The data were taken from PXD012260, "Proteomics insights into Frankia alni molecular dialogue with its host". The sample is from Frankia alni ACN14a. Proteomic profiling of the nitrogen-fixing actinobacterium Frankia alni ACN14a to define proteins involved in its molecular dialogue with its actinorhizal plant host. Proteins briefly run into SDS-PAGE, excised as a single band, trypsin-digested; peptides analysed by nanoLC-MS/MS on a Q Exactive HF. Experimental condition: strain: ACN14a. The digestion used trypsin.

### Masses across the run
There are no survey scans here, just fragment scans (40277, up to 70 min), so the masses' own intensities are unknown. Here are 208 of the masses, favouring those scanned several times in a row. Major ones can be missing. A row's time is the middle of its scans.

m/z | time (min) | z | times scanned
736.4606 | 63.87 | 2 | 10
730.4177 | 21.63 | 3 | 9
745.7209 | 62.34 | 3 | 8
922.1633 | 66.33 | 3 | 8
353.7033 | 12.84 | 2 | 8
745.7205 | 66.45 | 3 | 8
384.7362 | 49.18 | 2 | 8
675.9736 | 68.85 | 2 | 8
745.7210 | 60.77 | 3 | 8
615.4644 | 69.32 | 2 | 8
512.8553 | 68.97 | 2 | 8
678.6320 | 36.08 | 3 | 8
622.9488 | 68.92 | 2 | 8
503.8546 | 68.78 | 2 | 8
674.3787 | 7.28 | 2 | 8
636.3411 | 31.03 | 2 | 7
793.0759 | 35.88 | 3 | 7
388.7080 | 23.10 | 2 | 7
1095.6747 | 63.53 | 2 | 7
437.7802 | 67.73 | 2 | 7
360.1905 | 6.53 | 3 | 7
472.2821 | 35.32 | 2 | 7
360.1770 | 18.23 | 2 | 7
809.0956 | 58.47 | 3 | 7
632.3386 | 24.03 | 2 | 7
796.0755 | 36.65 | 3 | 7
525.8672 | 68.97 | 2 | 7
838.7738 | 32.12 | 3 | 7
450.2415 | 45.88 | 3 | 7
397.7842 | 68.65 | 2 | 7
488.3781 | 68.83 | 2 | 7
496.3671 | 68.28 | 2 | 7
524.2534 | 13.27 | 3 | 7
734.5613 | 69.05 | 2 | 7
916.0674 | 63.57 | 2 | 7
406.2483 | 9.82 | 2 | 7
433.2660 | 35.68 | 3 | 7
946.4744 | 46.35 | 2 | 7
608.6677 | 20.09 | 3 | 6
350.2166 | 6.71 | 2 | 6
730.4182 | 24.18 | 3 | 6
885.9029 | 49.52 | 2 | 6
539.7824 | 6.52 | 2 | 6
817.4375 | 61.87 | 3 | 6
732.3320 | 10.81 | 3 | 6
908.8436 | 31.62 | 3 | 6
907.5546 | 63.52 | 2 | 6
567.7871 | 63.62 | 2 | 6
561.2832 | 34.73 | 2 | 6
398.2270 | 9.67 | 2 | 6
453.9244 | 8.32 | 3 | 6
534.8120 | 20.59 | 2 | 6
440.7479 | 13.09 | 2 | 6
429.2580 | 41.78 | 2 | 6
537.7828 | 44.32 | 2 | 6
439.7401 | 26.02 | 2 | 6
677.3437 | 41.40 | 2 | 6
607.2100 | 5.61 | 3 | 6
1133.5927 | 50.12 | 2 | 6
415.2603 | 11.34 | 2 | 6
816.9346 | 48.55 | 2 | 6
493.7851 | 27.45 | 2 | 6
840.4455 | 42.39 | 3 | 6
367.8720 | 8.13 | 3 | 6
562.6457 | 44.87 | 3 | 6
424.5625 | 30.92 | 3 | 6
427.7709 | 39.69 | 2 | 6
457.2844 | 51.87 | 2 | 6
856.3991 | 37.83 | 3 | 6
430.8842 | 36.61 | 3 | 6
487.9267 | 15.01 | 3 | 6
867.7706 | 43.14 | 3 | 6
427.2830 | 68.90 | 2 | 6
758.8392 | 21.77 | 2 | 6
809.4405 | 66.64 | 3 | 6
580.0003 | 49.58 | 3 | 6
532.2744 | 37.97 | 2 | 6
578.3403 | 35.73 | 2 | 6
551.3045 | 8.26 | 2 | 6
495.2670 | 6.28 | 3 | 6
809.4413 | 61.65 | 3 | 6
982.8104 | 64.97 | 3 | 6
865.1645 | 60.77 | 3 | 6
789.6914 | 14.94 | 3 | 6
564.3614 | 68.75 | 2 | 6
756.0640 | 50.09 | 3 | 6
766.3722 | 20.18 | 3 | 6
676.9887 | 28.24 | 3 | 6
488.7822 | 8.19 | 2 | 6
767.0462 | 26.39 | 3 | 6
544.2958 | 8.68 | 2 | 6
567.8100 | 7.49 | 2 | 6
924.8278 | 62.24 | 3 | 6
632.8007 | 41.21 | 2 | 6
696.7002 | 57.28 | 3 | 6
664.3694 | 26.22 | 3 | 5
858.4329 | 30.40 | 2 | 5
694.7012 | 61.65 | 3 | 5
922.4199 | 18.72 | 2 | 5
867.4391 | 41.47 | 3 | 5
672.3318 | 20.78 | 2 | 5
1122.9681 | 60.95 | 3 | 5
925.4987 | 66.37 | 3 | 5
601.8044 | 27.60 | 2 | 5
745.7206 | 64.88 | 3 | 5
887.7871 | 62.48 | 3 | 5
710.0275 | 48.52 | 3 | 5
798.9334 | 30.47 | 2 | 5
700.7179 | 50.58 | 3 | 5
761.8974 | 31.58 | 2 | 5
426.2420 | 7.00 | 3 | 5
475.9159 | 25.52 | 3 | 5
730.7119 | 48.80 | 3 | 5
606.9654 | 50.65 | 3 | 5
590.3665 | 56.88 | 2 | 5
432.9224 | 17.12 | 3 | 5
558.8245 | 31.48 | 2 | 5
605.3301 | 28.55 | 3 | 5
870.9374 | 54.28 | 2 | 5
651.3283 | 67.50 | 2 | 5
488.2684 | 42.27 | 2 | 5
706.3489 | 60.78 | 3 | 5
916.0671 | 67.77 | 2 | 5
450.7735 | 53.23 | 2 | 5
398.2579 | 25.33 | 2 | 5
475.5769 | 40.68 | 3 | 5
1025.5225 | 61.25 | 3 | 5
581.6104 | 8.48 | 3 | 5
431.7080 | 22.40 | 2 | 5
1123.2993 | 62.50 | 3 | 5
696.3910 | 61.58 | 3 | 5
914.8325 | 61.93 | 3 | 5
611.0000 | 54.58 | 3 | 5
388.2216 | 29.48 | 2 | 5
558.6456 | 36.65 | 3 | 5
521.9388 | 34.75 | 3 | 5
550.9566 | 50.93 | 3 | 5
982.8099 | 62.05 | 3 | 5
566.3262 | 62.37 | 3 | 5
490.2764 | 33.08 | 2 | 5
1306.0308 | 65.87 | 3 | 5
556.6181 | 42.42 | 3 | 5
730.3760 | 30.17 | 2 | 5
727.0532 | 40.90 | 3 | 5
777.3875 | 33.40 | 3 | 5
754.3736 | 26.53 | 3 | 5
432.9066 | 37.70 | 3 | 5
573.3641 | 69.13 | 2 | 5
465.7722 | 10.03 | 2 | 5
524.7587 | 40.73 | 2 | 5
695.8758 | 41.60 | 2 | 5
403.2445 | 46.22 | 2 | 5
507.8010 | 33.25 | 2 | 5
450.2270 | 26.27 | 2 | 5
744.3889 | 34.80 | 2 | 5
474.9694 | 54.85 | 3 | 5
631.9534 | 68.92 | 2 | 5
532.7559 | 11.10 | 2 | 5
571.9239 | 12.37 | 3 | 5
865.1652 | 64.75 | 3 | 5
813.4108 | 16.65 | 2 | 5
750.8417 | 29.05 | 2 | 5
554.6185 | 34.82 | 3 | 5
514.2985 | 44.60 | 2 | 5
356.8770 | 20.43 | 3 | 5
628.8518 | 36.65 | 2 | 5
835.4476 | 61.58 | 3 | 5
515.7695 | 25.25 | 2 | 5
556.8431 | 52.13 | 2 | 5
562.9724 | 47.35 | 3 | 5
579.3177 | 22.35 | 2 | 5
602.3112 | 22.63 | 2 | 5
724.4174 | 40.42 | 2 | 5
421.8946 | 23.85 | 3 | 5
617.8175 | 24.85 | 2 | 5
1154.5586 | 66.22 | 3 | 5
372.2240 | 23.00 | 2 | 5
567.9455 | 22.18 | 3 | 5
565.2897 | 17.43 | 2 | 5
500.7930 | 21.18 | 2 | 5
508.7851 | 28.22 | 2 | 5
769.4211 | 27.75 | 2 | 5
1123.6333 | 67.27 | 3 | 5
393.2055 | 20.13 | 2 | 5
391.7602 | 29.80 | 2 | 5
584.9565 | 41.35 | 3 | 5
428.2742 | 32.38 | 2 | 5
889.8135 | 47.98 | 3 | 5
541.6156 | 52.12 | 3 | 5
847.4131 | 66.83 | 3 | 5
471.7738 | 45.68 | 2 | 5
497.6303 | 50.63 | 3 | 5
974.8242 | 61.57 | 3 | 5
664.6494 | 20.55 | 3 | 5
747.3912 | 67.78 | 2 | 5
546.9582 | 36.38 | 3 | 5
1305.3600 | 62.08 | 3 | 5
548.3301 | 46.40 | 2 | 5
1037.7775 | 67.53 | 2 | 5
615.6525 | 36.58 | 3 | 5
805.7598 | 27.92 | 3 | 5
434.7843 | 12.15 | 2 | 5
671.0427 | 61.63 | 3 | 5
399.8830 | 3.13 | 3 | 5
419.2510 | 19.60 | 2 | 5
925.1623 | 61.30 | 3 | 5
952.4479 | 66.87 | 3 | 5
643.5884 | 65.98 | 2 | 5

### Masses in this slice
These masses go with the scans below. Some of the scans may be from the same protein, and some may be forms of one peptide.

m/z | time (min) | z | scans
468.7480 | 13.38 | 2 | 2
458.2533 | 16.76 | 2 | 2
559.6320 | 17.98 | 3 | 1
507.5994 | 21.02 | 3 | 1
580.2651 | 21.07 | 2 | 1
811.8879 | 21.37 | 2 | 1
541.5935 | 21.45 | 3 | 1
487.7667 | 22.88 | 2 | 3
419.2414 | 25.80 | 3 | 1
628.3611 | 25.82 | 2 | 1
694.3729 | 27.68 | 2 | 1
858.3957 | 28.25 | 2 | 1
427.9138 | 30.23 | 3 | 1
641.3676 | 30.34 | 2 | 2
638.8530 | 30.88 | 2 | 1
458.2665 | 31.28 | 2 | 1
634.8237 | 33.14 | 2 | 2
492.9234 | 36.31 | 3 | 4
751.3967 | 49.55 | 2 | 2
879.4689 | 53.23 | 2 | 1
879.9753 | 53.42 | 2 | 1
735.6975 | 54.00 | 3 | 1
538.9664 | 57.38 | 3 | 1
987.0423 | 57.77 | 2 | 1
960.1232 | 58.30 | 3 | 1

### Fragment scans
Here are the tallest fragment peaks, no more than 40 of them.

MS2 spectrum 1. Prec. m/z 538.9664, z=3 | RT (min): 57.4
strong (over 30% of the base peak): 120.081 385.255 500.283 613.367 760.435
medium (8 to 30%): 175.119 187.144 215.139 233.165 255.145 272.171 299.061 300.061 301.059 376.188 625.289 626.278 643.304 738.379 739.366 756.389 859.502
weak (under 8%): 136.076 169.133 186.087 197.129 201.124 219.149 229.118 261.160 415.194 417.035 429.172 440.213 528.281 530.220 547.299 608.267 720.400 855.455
Peptide call: LTGANADLVFLDLPR
ID confidence: high, 99%
Assigned peaks: 120.081 (imm. F); 175.119 (y1+); 186.087 (int(AN)); 187.144 (a2+); 197.129 (b2-H2O+); 201.124 (int(DL-CO)); 215.139 (b2+); 229.118 (int(DL)); 233.165 (int(FL-CO)); 255.145 (y2-NH3+); 261.160 (int(FL)); 272.171 (y2+); 376.188 (int(FLD)); 385.255 (y3+); 440.213 (b5-NH3+); 500.283 (y4+); 528.281 (b6+); 613.367 (y5+); 625.289 (b7-H2O+); 626.278 (b7-NH3+); 643.304 (b7+); 738.379 (b8-H2O+); 739.366 (b8-NH3+); 756.389 (b8+); 760.435 (y6+); 855.455 (b9+); 859.502 (y7+)

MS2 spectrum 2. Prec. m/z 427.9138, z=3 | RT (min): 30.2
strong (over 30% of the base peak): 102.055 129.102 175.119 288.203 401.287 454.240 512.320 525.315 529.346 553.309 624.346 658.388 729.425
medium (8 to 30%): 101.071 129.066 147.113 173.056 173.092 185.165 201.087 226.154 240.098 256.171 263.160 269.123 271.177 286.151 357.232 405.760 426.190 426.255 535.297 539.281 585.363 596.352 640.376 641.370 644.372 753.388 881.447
Peptide call: ERPAVAEQLIR
ID confidence: high, 99%
Assigned peaks: 101.071 (imm. Q); 102.055 (a1+); 173.092 (int(AE-CO)); 175.119 (y1+); 201.087 (int(AE)); 269.123 (b2-NH3+); 271.177 (y2-NH3+); 286.151 (b2+); 288.203 (y2+); 401.287 (y3+); 454.240 (b4+); 512.320 (y4-NH3+); 525.315 (a5+); 529.346 (y4+); 535.297 (b5-H2O+); 553.309 (b5+); 596.352 (a6+); 624.346 (b6+); 640.376 (y5-H2O+); 641.370 (precursor++); 658.388 (y5+); 729.425 (y6+); 753.388 (b7+); 881.447 (b8+)

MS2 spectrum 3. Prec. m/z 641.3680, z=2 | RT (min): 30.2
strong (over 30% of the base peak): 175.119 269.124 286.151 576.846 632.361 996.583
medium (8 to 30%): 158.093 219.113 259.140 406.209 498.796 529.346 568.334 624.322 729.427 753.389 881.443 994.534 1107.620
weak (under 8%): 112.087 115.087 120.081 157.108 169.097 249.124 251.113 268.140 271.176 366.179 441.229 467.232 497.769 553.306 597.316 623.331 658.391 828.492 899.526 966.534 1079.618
The same neutral mass as scan 2, at another charge and at about the same time. Recurring here: scan 2's b2+, b5+, b7+, b8+, y1+, y4+, y5+ and y6+.
Peptide call: ERPAVAEQLIR
ID confidence: high, 99%
Assigned peaks: 112.087 (imm. R-NH3); 157.108 (y1-H2O+); 158.093 (y1-NH3+); 169.097 (int(PA)); 175.119 (y1+); 268.140 (b2-H2O+); 269.124 (b2-NH3+); 271.176 (y2-NH3+); 286.151 (b2+); 366.179 (b3-NH3+); 441.229 (b8++); 497.769 (b9++); 498.796 (y9++); 529.346 (y4+); 553.306 (b5+); 568.334 (y10-NH3++); 576.846 (y10++); 632.361 (precursor-H2O++); 658.391 (y5+); 729.427 (y6+); 753.389 (b7+); 828.492 (y7+); 881.443 (b8+); 899.526 (y8+); 966.534 (a9+); 994.534 (b9+); 996.583 (y9+); 1079.618 (a10+); 1107.620 (b10+)

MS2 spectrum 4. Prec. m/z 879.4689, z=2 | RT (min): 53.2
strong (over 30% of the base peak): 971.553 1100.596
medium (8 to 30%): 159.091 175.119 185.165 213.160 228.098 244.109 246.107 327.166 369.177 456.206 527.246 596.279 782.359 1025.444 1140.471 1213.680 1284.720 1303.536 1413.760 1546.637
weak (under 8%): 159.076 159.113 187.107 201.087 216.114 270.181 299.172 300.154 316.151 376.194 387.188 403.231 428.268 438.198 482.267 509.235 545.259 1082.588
Peptide call: SASVEALEPSTALVLDR
ID confidence: high, 99%
Assigned peaks: 159.076 (b2+); 159.113 (int(SV-CO)); 175.119 (y1+); 187.107 (int(SV)); 201.087 (int(EA)); 228.098 (b3-H2O+); 246.107 (b3+); 300.154 (int(VEA)); 316.151 (int(SVE)); 327.166 (b4-H2O+); 387.188 (int(ASVE)); 403.231 (y3+); 456.206 (b5-H2O+); 527.246 (b6-H2O+); 545.259 (b6+); 971.553 (y9+); 1082.588 (y10-H2O+); 1100.596 (y10+); 1213.680 (y11+); 1284.720 (y12+); 1413.760 (y13+)
Further peaks fit a co-eluting peptide: IVGWYDNEWGYSNR/2 at m/z 879.90, with 213.160 (b2+); 270.181 (b3+); 376.194 (y3+); 596.279 (y5+); 782.359 (y6+); 1025.444 (y8+); 1140.471 (y9+); 1303.536 (y10+); 1546.637 (y12+)

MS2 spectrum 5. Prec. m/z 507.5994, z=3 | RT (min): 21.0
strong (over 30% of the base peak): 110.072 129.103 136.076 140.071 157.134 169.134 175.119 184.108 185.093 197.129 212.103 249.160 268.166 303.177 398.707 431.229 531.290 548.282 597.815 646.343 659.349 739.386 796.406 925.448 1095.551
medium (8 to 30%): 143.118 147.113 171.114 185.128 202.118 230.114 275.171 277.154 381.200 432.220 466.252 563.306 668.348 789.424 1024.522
Peptide call: QTPVAVEHQVEQR
ID confidence: high, 99%
Assigned peaks: 110.072 (imm. H); 143.118 (int(VA-CO)); 169.134 (int(PV-CO)); 171.114 (int(VA)); 175.119 (y1+); 197.129 (int(PV)); 202.118 (a2+); 212.103 (b2-H2O+); 230.114 (b2+); 268.166 (int(PVA)); 303.177 (y2+); 398.707 (y6++); 431.229 (y11+++); 432.220 (y3+); 531.290 (y4+); 548.282 (y9++); 597.815 (y10++); 646.343 (y11++); 659.349 (y5+); 796.406 (y6+); 925.448 (y7+); 1024.522 (y8+); 1095.551 (y9+)

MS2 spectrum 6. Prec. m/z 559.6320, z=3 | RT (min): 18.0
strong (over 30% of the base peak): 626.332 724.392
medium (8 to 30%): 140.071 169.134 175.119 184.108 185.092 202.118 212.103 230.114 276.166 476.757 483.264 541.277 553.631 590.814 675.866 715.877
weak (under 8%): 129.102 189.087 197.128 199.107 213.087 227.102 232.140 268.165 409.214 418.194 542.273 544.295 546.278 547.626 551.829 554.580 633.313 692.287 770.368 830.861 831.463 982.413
Relative to scan 5, this peptide measures about 156.10 Da heavier. Shared peaks include that scan's b2+ and y1+. Shifted by that mass, divided by the ion's charge: scan 5's y6++ to 476.757 (y7++ here), y9++ to 626.332 (y10++ here), y10++ to 675.866 (y11++ here), y11++ to 724.392 (y12++ here), y11+++ to 483.264 (y12+++ here).
Peptide call: QTPVAVEHQVEQRR
ID confidence: high, 99%
Assigned peaks: 169.134 (int(PV-CO)); 175.119 (y1+); 197.128 (int(PV)); 199.107 (int(TP)); 202.118 (a2+); 212.103 (b2-H2O+); 213.087 (b2-NH3+); 230.114 (b2+); 268.165 (int(PVA)); 476.757 (y7++); 483.264 (y12+++); 541.277 (y8++); 553.631 (precursor-H2O+++); 590.814 (y9++); 626.332 (y10++); 675.866 (y11++); 715.877 (y12-NH3++); 724.392 (y12++)

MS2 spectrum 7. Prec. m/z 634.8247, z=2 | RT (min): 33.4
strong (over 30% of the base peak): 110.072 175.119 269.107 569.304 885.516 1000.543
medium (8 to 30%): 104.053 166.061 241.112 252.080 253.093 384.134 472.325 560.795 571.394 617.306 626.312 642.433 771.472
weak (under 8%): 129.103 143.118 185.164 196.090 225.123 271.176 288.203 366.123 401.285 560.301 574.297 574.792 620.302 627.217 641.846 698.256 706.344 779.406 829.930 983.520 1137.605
Peptide call: MHDNEAVALLR
ID confidence: high, 99%
Assigned peaks: 104.053 (imm. M); 110.072 (imm. H); 175.119 (y1+); 241.112 (a2+); 253.093 (int(HD)); 269.107 (b2+); 271.176 (y2-NH3+); 288.203 (y2+); 366.123 (b3-H2O+); 384.134 (b3+); 401.285 (y3+); 472.325 (y4+); 560.301 (y10-H2O++); 560.795 (y10-NH3++); 569.304 (y10++); 571.394 (y5+); 626.312 (precursor-NH3++); 627.217 (b5+); 642.433 (y6+); 698.256 (b6+); 771.472 (y7+); 885.516 (y8+); 983.520 (y9-NH3+); 1000.543 (y9+); 1137.605 (y10+)

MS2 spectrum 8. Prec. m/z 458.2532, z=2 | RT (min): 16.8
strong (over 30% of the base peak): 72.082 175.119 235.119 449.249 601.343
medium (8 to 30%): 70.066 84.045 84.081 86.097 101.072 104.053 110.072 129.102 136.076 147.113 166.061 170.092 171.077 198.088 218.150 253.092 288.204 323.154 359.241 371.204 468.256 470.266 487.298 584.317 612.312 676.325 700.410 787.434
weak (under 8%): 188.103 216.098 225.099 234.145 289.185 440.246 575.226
Peptide call: QSVNQALR
ID confidence: high, 99%
Assigned peaks: 72.082 (imm. V); 84.045 (imm. Q-NH3); 86.097 (imm. L/I); 101.072 (a1+); 175.119 (y1+); 188.103 (a2+); 198.088 (b2-H2O+); 216.098 (b2+); 288.204 (y2+); 359.241 (y3+); 449.249 (precursor-H2O++); 487.298 (y4+); 584.317 (y5-NH3+); 601.343 (y5+); 700.410 (y6+)

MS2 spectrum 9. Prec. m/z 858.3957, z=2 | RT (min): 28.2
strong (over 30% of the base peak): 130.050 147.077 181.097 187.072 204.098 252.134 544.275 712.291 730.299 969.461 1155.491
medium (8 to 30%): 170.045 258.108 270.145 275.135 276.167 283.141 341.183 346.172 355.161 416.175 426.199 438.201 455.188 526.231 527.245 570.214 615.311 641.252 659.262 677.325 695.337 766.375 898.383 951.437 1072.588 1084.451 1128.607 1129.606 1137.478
Peptide call: no reliable match

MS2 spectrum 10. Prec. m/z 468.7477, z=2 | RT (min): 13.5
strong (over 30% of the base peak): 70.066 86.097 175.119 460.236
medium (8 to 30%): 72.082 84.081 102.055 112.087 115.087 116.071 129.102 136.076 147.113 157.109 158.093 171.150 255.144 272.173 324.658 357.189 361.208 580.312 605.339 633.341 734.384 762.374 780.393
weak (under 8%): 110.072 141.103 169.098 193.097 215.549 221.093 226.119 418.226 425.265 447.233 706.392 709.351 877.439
Peptide call: RAELYER
ID confidence: high, 99%
Assigned peaks: 86.097 (imm. L/I); 102.055 (imm. E); 112.087 (imm. R-NH3); 136.076 (imm. Y); 157.109 (y1-H2O+); 158.093 (y1-NH3+); 175.119 (y1+); 357.189 (b3+); 460.236 (precursor-NH3++); 580.312 (y4+); 605.339 (a5+); 633.341 (b5+); 709.351 (y5+); 734.384 (a6+); 762.374 (b6+); 780.393 (y6+)

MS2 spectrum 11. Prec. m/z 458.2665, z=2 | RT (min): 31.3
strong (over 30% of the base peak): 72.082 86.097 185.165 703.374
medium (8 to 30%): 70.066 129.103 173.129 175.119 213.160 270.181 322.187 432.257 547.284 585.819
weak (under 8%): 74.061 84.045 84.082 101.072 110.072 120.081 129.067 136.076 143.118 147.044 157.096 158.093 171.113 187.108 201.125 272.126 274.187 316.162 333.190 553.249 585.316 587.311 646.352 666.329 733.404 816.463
Peptide call: VIGVDVSAR
ID confidence: high, 99%
Assigned peaks: 72.082 (imm. V); 86.097 (imm. L/I); 129.103 (int(GV-CO)); 143.118 (int(IG-CO)); 157.096 (int(GV)); 158.093 (y1-NH3+); 171.113 (int(IG)); 175.119 (y1+); 185.165 (a2+); 187.108 (int(VS)); 213.160 (b2+); 270.181 (b3+); 272.126 (int(GVD)); 316.162 (y3-NH3+); 333.190 (y3+); 432.257 (y4+); 547.284 (y5+); 646.352 (y6+); 703.374 (y7+); 816.463 (y8+)

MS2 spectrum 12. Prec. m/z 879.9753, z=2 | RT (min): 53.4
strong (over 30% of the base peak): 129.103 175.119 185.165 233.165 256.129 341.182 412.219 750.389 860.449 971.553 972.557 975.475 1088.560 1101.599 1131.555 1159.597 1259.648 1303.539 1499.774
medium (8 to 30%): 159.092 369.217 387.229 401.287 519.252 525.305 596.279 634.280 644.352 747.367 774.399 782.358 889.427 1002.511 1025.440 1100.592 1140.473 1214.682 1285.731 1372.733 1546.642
Peptide call: ATTLLKELDEEDLLR
ID confidence: high, 99%
Assigned peaks: 175.119 (y1+); 256.129 (b3-H2O+); 369.217 (b4-H2O+); 387.229 (b4+); 401.287 (y3+); 774.399 (y6+); 889.427 (y7+); 1002.511 (y8+); 1131.555 (y9+); 1259.648 (y10+); 1372.733 (y11+)
Further peaks fit a co-eluting peptide: IVGWYDNEWGYSNR/2 at m/z 879.90, with 596.279 (y5+); 782.358 (y6+); 1025.440 (y8+); 1140.473 (y9+); 1303.539 (y10+); 1546.642 (y12+)

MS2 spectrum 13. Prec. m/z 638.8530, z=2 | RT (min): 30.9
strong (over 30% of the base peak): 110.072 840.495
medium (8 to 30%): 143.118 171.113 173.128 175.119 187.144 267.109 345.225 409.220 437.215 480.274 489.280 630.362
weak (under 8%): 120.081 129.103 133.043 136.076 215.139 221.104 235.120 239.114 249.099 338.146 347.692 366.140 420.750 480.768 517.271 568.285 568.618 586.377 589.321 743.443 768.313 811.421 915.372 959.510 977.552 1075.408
Peptide call: VAEHPLLGDGIR
ID confidence: high, 99%
Assigned peaks: 110.072 (imm. H); 143.118 (a2+); 171.113 (b2+); 175.119 (y1+); 235.120 (int(HP)); 239.114 (int(EH-CO)); 249.099 (int(EH-H2O)); 267.109 (int(EH)); 338.146 (int(AEH)); 345.225 (y3+); 409.220 (a4+); 420.750 (y8++); 437.215 (b4+); 480.274 (y9-H2O++); 480.768 (y9-NH3++); 489.280 (y9++); 517.271 (y5+); 589.321 (y11++); 630.362 (y6+); 743.443 (y7+); 840.495 (y8+); 977.552 (y9+)

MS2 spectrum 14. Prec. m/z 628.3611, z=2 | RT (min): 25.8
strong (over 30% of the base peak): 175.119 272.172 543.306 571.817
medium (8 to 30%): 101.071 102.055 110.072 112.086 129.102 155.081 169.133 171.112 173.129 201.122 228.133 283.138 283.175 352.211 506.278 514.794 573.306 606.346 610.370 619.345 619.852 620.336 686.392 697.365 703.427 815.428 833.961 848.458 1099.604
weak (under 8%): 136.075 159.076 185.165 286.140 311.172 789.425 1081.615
Peptide call: IGGPVEITTGRR
ID confidence: fairly high, 90%
Assigned peaks: 102.055 (imm. E); 112.086 (imm. R-NH3); 155.081 (int(GP)); 159.076 (int(TG)); 171.112 (b2+); 175.119 (y1+); 228.133 (b3+); 311.172 (int(GGPV)); 352.211 (y6++); 506.278 (y9-NH3++); 514.794 (y9++); 543.306 (y10++); 571.817 (y11++); 573.306 (y5-NH3+); 619.345 (precursor-H2O++); 619.852 (precursor-NH3++); 686.392 (y6-NH3+); 703.427 (y6+); 815.428 (y7-NH3+); 1081.615 (b11+)

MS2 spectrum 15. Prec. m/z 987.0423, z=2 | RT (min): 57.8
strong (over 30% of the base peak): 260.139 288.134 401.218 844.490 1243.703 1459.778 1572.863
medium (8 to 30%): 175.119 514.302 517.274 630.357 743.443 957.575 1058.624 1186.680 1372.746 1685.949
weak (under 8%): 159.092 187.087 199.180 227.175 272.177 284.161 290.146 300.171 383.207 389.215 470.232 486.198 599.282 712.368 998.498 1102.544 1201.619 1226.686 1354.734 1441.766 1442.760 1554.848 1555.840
Peptide call: TWILSEGQTITILQVDR
ID confidence: high, 99%
Assigned peaks: 159.092 (imm. W); 175.119 (y1+); 199.180 (int(IL-CO)); 227.175 (int(IL)); 260.139 (a2+); 272.177 (int(WI-CO)); 288.134 (b2+); 290.146 (y2+); 300.171 (int(WI)); 383.207 (b3-H2O+); 389.215 (y3+); 401.218 (b3+); 514.302 (b4+); 517.274 (y4+); 630.357 (y5+); 712.368 (b6-H2O+); 743.443 (y6+); 844.490 (y7+); 957.575 (y8+); 998.498 (b9-H2O+); 1058.624 (y9+); 1186.680 (y10+); 1226.686 (y11-NH3+); 1243.703 (y11+); 1354.734 (y12-H2O+); 1372.746 (y12+); 1441.766 (y13-H2O+); 1442.760 (y13-NH3+); 1459.778 (y13+); 1554.848 (y14-H2O+); 1555.840 (y14-NH3+); 1572.863 (y14+); 1685.949 (y15+)

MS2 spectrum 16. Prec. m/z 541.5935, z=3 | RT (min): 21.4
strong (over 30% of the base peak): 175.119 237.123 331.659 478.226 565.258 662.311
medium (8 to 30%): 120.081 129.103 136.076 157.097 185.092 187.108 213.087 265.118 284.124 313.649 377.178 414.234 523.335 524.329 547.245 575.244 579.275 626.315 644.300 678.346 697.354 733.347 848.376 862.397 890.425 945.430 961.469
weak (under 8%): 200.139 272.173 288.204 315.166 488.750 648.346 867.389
Peptide call: TYAKDVPDAPSTSDR
ID confidence: high, 99%
Assigned peaks: 136.076 (imm. Y); 157.097 (int(PS-CO)); 175.119 (y1+); 185.092 (int(PS)); 200.139 (int(AK)); 213.087 (int(PD)); 237.123 (a2+); 265.118 (b2+); 284.124 (int(PDA)); 315.166 (int(AKD)); 331.659 (y6++); 377.178 (y3+); 414.234 (int(AKDV)); 478.226 (y4+); 547.245 (y5-H2O+); 565.258 (y5+); 579.275 (b5+); 662.311 (y6+); 678.346 (b6+); 733.347 (y7+); 848.376 (y8+); 890.425 (b8+); 945.430 (y9+); 961.469 (b9+)

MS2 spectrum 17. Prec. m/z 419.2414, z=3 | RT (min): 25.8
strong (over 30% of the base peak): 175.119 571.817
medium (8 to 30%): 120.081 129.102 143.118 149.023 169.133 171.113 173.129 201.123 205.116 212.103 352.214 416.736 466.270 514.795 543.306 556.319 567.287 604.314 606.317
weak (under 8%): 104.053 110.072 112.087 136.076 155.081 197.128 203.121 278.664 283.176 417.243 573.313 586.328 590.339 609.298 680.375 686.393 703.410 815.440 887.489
The same neutral mass as scan 14, at another charge and at about the same time. Recurring here: that scan's b2+, y1+, y6++, y9++, y10++ and y11++.
Peptide call: IGGPVEITTGRR
ID confidence: high, 99%
Assigned peaks: 112.087 (imm. R-NH3); 143.118 (a2+); 155.081 (int(GP)); 169.133 (int(PV-CO)); 171.113 (b2+); 175.119 (y1+); 197.128 (int(PV)); 212.103 (int(GGP)); 352.214 (y6++); 416.736 (y7++); 466.270 (y8++); 514.795 (y9++); 543.306 (y10++); 571.817 (y11++); 573.313 (y5-NH3+); 590.339 (y5+); 686.393 (y6-NH3+); 815.440 (y7-NH3+)

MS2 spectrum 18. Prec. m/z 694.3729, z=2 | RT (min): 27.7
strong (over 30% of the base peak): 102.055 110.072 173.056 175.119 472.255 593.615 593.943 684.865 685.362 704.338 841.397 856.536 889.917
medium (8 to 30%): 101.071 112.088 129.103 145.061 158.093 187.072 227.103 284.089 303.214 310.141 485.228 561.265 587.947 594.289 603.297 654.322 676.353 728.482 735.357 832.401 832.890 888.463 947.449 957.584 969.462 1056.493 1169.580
Peptide call: not identified
A peptide near this m/z would explain some peaks: DGEPPDYHLSHQTMPAER/3 at m/z 693.98, with 173.056 (b2+); 175.119 (y1+); 472.255 (y4+); 704.338 (y6+); 832.401 (y7+); 969.462 (y8+); 1056.493 (y9+); 1169.580 (y10+)

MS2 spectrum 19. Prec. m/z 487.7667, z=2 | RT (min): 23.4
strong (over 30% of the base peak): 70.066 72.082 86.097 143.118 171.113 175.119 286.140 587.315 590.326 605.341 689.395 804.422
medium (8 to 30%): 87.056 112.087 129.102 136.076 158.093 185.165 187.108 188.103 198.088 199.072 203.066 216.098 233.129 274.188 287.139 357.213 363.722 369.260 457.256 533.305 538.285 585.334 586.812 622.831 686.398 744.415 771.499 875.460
Peptide call: VADVGSSIAR
ID confidence: high, 99%
Assigned peaks: 72.082 (imm. V); 86.097 (imm. L/I); 112.087 (imm. R-NH3); 143.118 (a2+); 158.093 (y1-NH3+); 171.113 (b2+); 175.119 (y1+); 286.140 (b3+); 533.305 (y5+); 590.326 (y6+); 689.395 (y7+); 804.422 (y8+); 875.460 (y9+)

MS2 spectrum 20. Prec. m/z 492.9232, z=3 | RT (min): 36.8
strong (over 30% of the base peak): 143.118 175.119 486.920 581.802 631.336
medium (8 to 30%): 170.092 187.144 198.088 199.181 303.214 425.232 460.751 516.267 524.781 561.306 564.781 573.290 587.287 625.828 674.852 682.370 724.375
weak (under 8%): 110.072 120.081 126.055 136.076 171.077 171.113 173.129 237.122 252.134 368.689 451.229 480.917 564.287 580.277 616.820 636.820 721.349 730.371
Peptide call: QSVNQALREFER
ID confidence: high, 99%
Assigned peaks: 120.081 (imm. F); 175.119 (y1+); 198.088 (b2-H2O+); 368.689 (y5++); 425.232 (y6++); 451.229 (y3+); 460.751 (y7++); 486.920 (precursor-H2O+++); 516.267 (y8-NH3++); 524.781 (y8++); 573.290 (y9-NH3++); 580.277 (y4+); 581.802 (y9++); 631.336 (y10++); 674.852 (y11++)

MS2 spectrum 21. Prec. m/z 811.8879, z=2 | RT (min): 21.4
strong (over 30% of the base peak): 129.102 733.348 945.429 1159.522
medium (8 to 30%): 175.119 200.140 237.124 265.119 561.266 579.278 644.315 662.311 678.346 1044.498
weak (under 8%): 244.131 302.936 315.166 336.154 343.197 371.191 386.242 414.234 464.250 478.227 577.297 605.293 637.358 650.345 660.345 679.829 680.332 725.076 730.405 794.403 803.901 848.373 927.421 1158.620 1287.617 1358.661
Same neutral mass as scan 16, at another charge and at about the same time. Recurring here: that scan's b5+, b6+, y1+, y4+, y6+, y7+, y8+ and y9+.
Peptide call: TYAKDVPDAPSTSDR
ID confidence: high, 99%
Assigned peaks: 175.119 (y1+); 200.140 (int(AK)); 237.124 (a2+); 244.131 (int(KD)); 265.119 (b2+); 315.166 (int(AKD)); 336.154 (b3+); 343.197 (int(KDV)); 414.234 (int(AKDV)); 464.250 (b4+); 478.227 (y4+); 561.266 (b5-H2O+); 579.278 (b5+); 644.315 (y12++); 662.311 (y6+); 678.346 (b6+); 679.829 (y13++); 680.332 (y13++ isotope); 733.348 (y7+); 848.373 (y8+); 927.421 (y9-H2O+); 945.429 (y9+); 1044.498 (y10+); 1159.522 (y11+); 1287.617 (y12+); 1358.661 (y13+)

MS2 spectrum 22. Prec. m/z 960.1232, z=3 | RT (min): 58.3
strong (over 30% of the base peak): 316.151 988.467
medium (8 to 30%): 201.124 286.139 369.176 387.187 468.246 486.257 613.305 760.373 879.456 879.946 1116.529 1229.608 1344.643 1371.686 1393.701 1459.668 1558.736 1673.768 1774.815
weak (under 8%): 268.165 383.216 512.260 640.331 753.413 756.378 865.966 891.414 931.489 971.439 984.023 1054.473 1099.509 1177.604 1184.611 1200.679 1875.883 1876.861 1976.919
Peptide call: SLDAVATIMTTTDVDDLQPMFTEAHR
ID confidence: high, 99%
Assigned peaks: 201.124 (b2+); 286.139 (int(DAV)); 316.151 (b3+); 369.176 (b4-H2O+); 383.216 (y3+); 387.187 (b4+); 468.246 (b5-H2O+); 486.257 (b5+); 512.260 (y4+); 613.305 (y5+); 640.331 (b7-H2O+); 753.413 (b8-H2O+); 760.373 (y6+); 891.414 (y7+); 971.439 (y8-NH3+); 988.467 (y8+); 1054.473 (y18++); 1099.509 (y9-NH3+); 1116.529 (y9+); 1229.608 (y10+); 1344.643 (y11+); 1459.668 (y12+); 1558.736 (y13+); 1673.768 (y14+); 1774.815 (y15+); 1875.883 (y16+); 1976.919 (y17+)

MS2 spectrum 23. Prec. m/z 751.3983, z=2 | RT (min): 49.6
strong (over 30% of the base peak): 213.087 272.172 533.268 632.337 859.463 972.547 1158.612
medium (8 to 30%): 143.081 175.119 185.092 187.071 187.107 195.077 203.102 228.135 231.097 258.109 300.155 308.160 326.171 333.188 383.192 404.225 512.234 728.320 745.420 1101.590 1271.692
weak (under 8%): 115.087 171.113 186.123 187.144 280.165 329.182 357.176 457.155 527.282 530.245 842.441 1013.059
Peptide call: ETLGELNIVEAGTR
ID confidence: high, 99%
Assigned peaks: 171.113 (int(LG)); 175.119 (y1+); 187.071 (int(GE)); 203.102 (a2+); 213.087 (b2-H2O+); 228.135 (int(LN)); 231.097 (b2+); 258.109 (int(EAG)); 300.155 (int(LGE)); 326.171 (b3-H2O+); 333.188 (y3+); 357.176 (int(ELN)); 383.192 (b4-H2O+); 404.225 (y4+); 512.234 (b5-H2O+); 530.245 (b5+); 533.268 (y5+); 632.337 (y6+); 745.420 (y7+); 842.441 (y8-NH3+); 859.463 (y8+); 972.547 (y9+); 1101.590 (y10+); 1158.612 (y11+); 1271.692 (y12+)

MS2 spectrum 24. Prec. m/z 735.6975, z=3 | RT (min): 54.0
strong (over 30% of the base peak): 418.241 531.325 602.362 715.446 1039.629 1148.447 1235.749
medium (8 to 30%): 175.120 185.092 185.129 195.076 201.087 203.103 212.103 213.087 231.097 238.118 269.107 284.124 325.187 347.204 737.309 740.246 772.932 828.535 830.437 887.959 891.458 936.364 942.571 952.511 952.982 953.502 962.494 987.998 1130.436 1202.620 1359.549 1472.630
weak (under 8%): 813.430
Peptide call: ETAEDDGDHPVPNLLALAATR
ID confidence: high, 99%
Assigned peaks: 175.120 (y1+); 185.129 (int(LA)); 201.087 (int(AE)); 203.103 (a2+); 212.103 (int(PN)); 213.087 (b2-H2O+); 231.097 (b2+); 284.124 (b3-H2O+); 325.187 (int(PNL)); 347.204 (y3+); 418.241 (y4+); 531.325 (y5+); 602.362 (y6+); 715.446 (y7+); 737.309 (b14-NH3++); 772.932 (y15++); 828.535 (y8+); 830.437 (y16++); 887.959 (y17++); 942.571 (y9+); 987.998 (y19++); 1039.629 (y10+); 1148.447 (b11-H2O+); 1235.749 (y12+); 1359.549 (b13-H2O+); 1472.630 (b14-H2O+)

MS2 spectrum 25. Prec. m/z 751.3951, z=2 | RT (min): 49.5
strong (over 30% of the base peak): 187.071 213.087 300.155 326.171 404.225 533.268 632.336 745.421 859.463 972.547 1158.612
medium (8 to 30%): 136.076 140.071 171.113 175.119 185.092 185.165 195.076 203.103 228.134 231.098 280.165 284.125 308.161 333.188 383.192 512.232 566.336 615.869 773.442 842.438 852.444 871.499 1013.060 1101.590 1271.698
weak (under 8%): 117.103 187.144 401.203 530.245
The same precursor as scan 23 and at about the same time. Shared peaks include scan 23's y5+, y6+, y7+, y8+, y9+, y10+, y11+ and y12+.
Peptide call: ETLGELNIVEAGTR
ID confidence: high, 99%
Assigned peaks: 171.113 (int(LG)); 175.119 (y1+); 187.071 (int(GE)); 203.103 (a2+); 213.087 (b2-H2O+); 228.134 (int(LN)); 231.098 (b2+); 300.155 (int(LGE)); 326.171 (b3-H2O+); 333.188 (y3+); 383.192 (b4-H2O+); 401.203 (b4+); 404.225 (y4+); 512.232 (b5-H2O+); 530.245 (b5+); 533.268 (y5+); 632.336 (y6+); 745.421 (y7+); 842.438 (y8-NH3+); 852.444 (b8-H2O+); 859.463 (y8+); 972.547 (y9+); 1101.590 (y10+); 1158.612 (y11+); 1271.698 (y12+)

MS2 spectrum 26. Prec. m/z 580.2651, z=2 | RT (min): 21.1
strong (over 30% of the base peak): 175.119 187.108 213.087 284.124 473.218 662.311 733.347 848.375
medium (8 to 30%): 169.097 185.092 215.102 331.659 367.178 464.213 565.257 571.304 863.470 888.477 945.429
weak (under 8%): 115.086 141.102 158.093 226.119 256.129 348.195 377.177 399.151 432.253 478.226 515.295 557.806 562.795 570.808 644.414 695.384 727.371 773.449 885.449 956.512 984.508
Relative to scan 16, the neutral mass is about 463.24 Da lighter. Shared peaks include scan 16's y3+, y4+, y5+, y6+, y6++, y7+, y8+ and y9+. Shifted by that mass: that scan's b6+ to 215.102 (b2+ here).
Peptide call: DVPDAPSTSDR
ID confidence: high, 99%
Assigned peaks: 141.102 (int(AP-CO)); 158.093 (y1-NH3+); 169.097 (int(AP)); 175.119 (y1+); 185.092 (int(PS)); 187.108 (a2+); 213.087 (int(PD)); 215.102 (b2+); 256.129 (int(APS)); 284.124 (int(PDA)); 331.659 (y6++); 367.178 (y7++); 377.177 (y3+); 464.213 (y9-H2O++); 473.218 (y9++); 478.226 (y4+); 565.257 (y5+); 662.311 (y6+); 733.347 (y7+); 848.375 (y8+); 945.429 (y9+)
Further peaks fit a co-eluting peptide: NRDELVTGVR/2 at m/z 579.82, with 644.414 (y6+); 727.371 (b6+); 773.449 (y7+); 885.449 (b8+); 888.477 (y8+); 984.508 (b9+)

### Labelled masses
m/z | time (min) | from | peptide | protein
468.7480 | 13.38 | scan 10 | RAELYER | Precorrin-6A synthase [deacetylating] (Q0RM06)
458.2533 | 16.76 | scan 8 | QSVNQALR | Uncharacterized protein (Q0RDJ8)
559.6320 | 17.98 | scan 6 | QTPVAVEHQVEQRR | Uncharacterized protein (Q0RDJ8)
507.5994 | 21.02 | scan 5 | QTPVAVEHQVEQR | Uncharacterized protein (Q0RDJ8)
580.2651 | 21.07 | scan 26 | DVPDAPSTSDR | Uncharacterized protein (Q0RDJ8)
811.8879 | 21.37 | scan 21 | TYAKDVPDAPSTSDR | Uncharacterized protein (Q0RDJ8)
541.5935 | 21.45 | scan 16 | TYAKDVPDAPSTSDR | Uncharacterized protein (Q0RDJ8)
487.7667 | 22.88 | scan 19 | VADVGSSIAR | Precorrin-6A synthase [deacetylating] (Q0RM06)
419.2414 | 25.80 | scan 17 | IGGPVEITTGRR | Precorrin-6A synthase [deacetylating] (Q0RM06)
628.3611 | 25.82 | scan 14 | IGGPVEITTGRR | Precorrin-6A synthase [deacetylating] (Q0RM06)
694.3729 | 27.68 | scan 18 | unassigned | -
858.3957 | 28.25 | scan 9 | unassigned | -
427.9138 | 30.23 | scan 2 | ERPAVAEQLIR | Uncharacterized protein (Q0RDJ8)
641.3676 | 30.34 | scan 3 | ERPAVAEQLIR | Uncharacterized protein (Q0RDJ8)
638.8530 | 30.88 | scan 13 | VAEHPLLGDGIR | Methyltransferase (Q0RJH5)
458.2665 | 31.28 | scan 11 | VIGVDVSAR | Methyltransferase (Q0RJH5)
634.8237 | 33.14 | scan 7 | MHDNEAVALLR | Uncharacterized protein (Q0RDJ8)
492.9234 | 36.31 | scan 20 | QSVNQALREFER | Uncharacterized protein (Q0RDJ8)
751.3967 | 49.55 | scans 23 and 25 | ETLGELNIVEAGTR | Uncharacterized protein (Q0RDJ8)
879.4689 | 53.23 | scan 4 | SASVEALEPSTALVLDR | Uncharacterized protein (Q0RDJ8)
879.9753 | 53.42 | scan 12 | ATTLLKELDEEDLLR | Uncharacterized protein (Q0RDJ8)
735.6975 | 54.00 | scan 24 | ETAEDDGDHPVPNLLALAATR | Methyltransferase (Q0RJH5)
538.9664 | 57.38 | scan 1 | LTGANADLVFLDLPR | Uncharacterized protein (Q0RDJ8)
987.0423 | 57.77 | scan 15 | TWILSEGQTITILQVDR | Uncharacterized protein (Q0RDJ8)
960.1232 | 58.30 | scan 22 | SLDAVATIMTTTDVDDLQPMFTEAHR | Methyltransferase (Q0RJH5)

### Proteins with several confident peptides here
- Scans 1, 2, 3, 4, 5, 6, 7, 8, 12, 15, 16, 20, 21, 23, 25 and 26: 13 peptides of Uncharacterized protein (FRAAL5839, Q0RDJ8). These scans cover residues 2-30, 35-60, 115-145, 154-164, 173-187, 223-234 and 236-252 of its 259 residues.
- Scans 10, 14, 17 and 19: 3 peptides of Precorrin-6A synthase [deacetylating] (FRAAL2802, Q0RM06). These scans cover residues 86-92, 158-169 and 219-228 of its 277 residues.
- Scans 11, 13, 22 and 24: 4 peptides of Methyltransferase (FRAAL3694, Q0RJH5). These scans cover residues 77-85, 111-136, 178-189 and 215-235 of its 241 residues.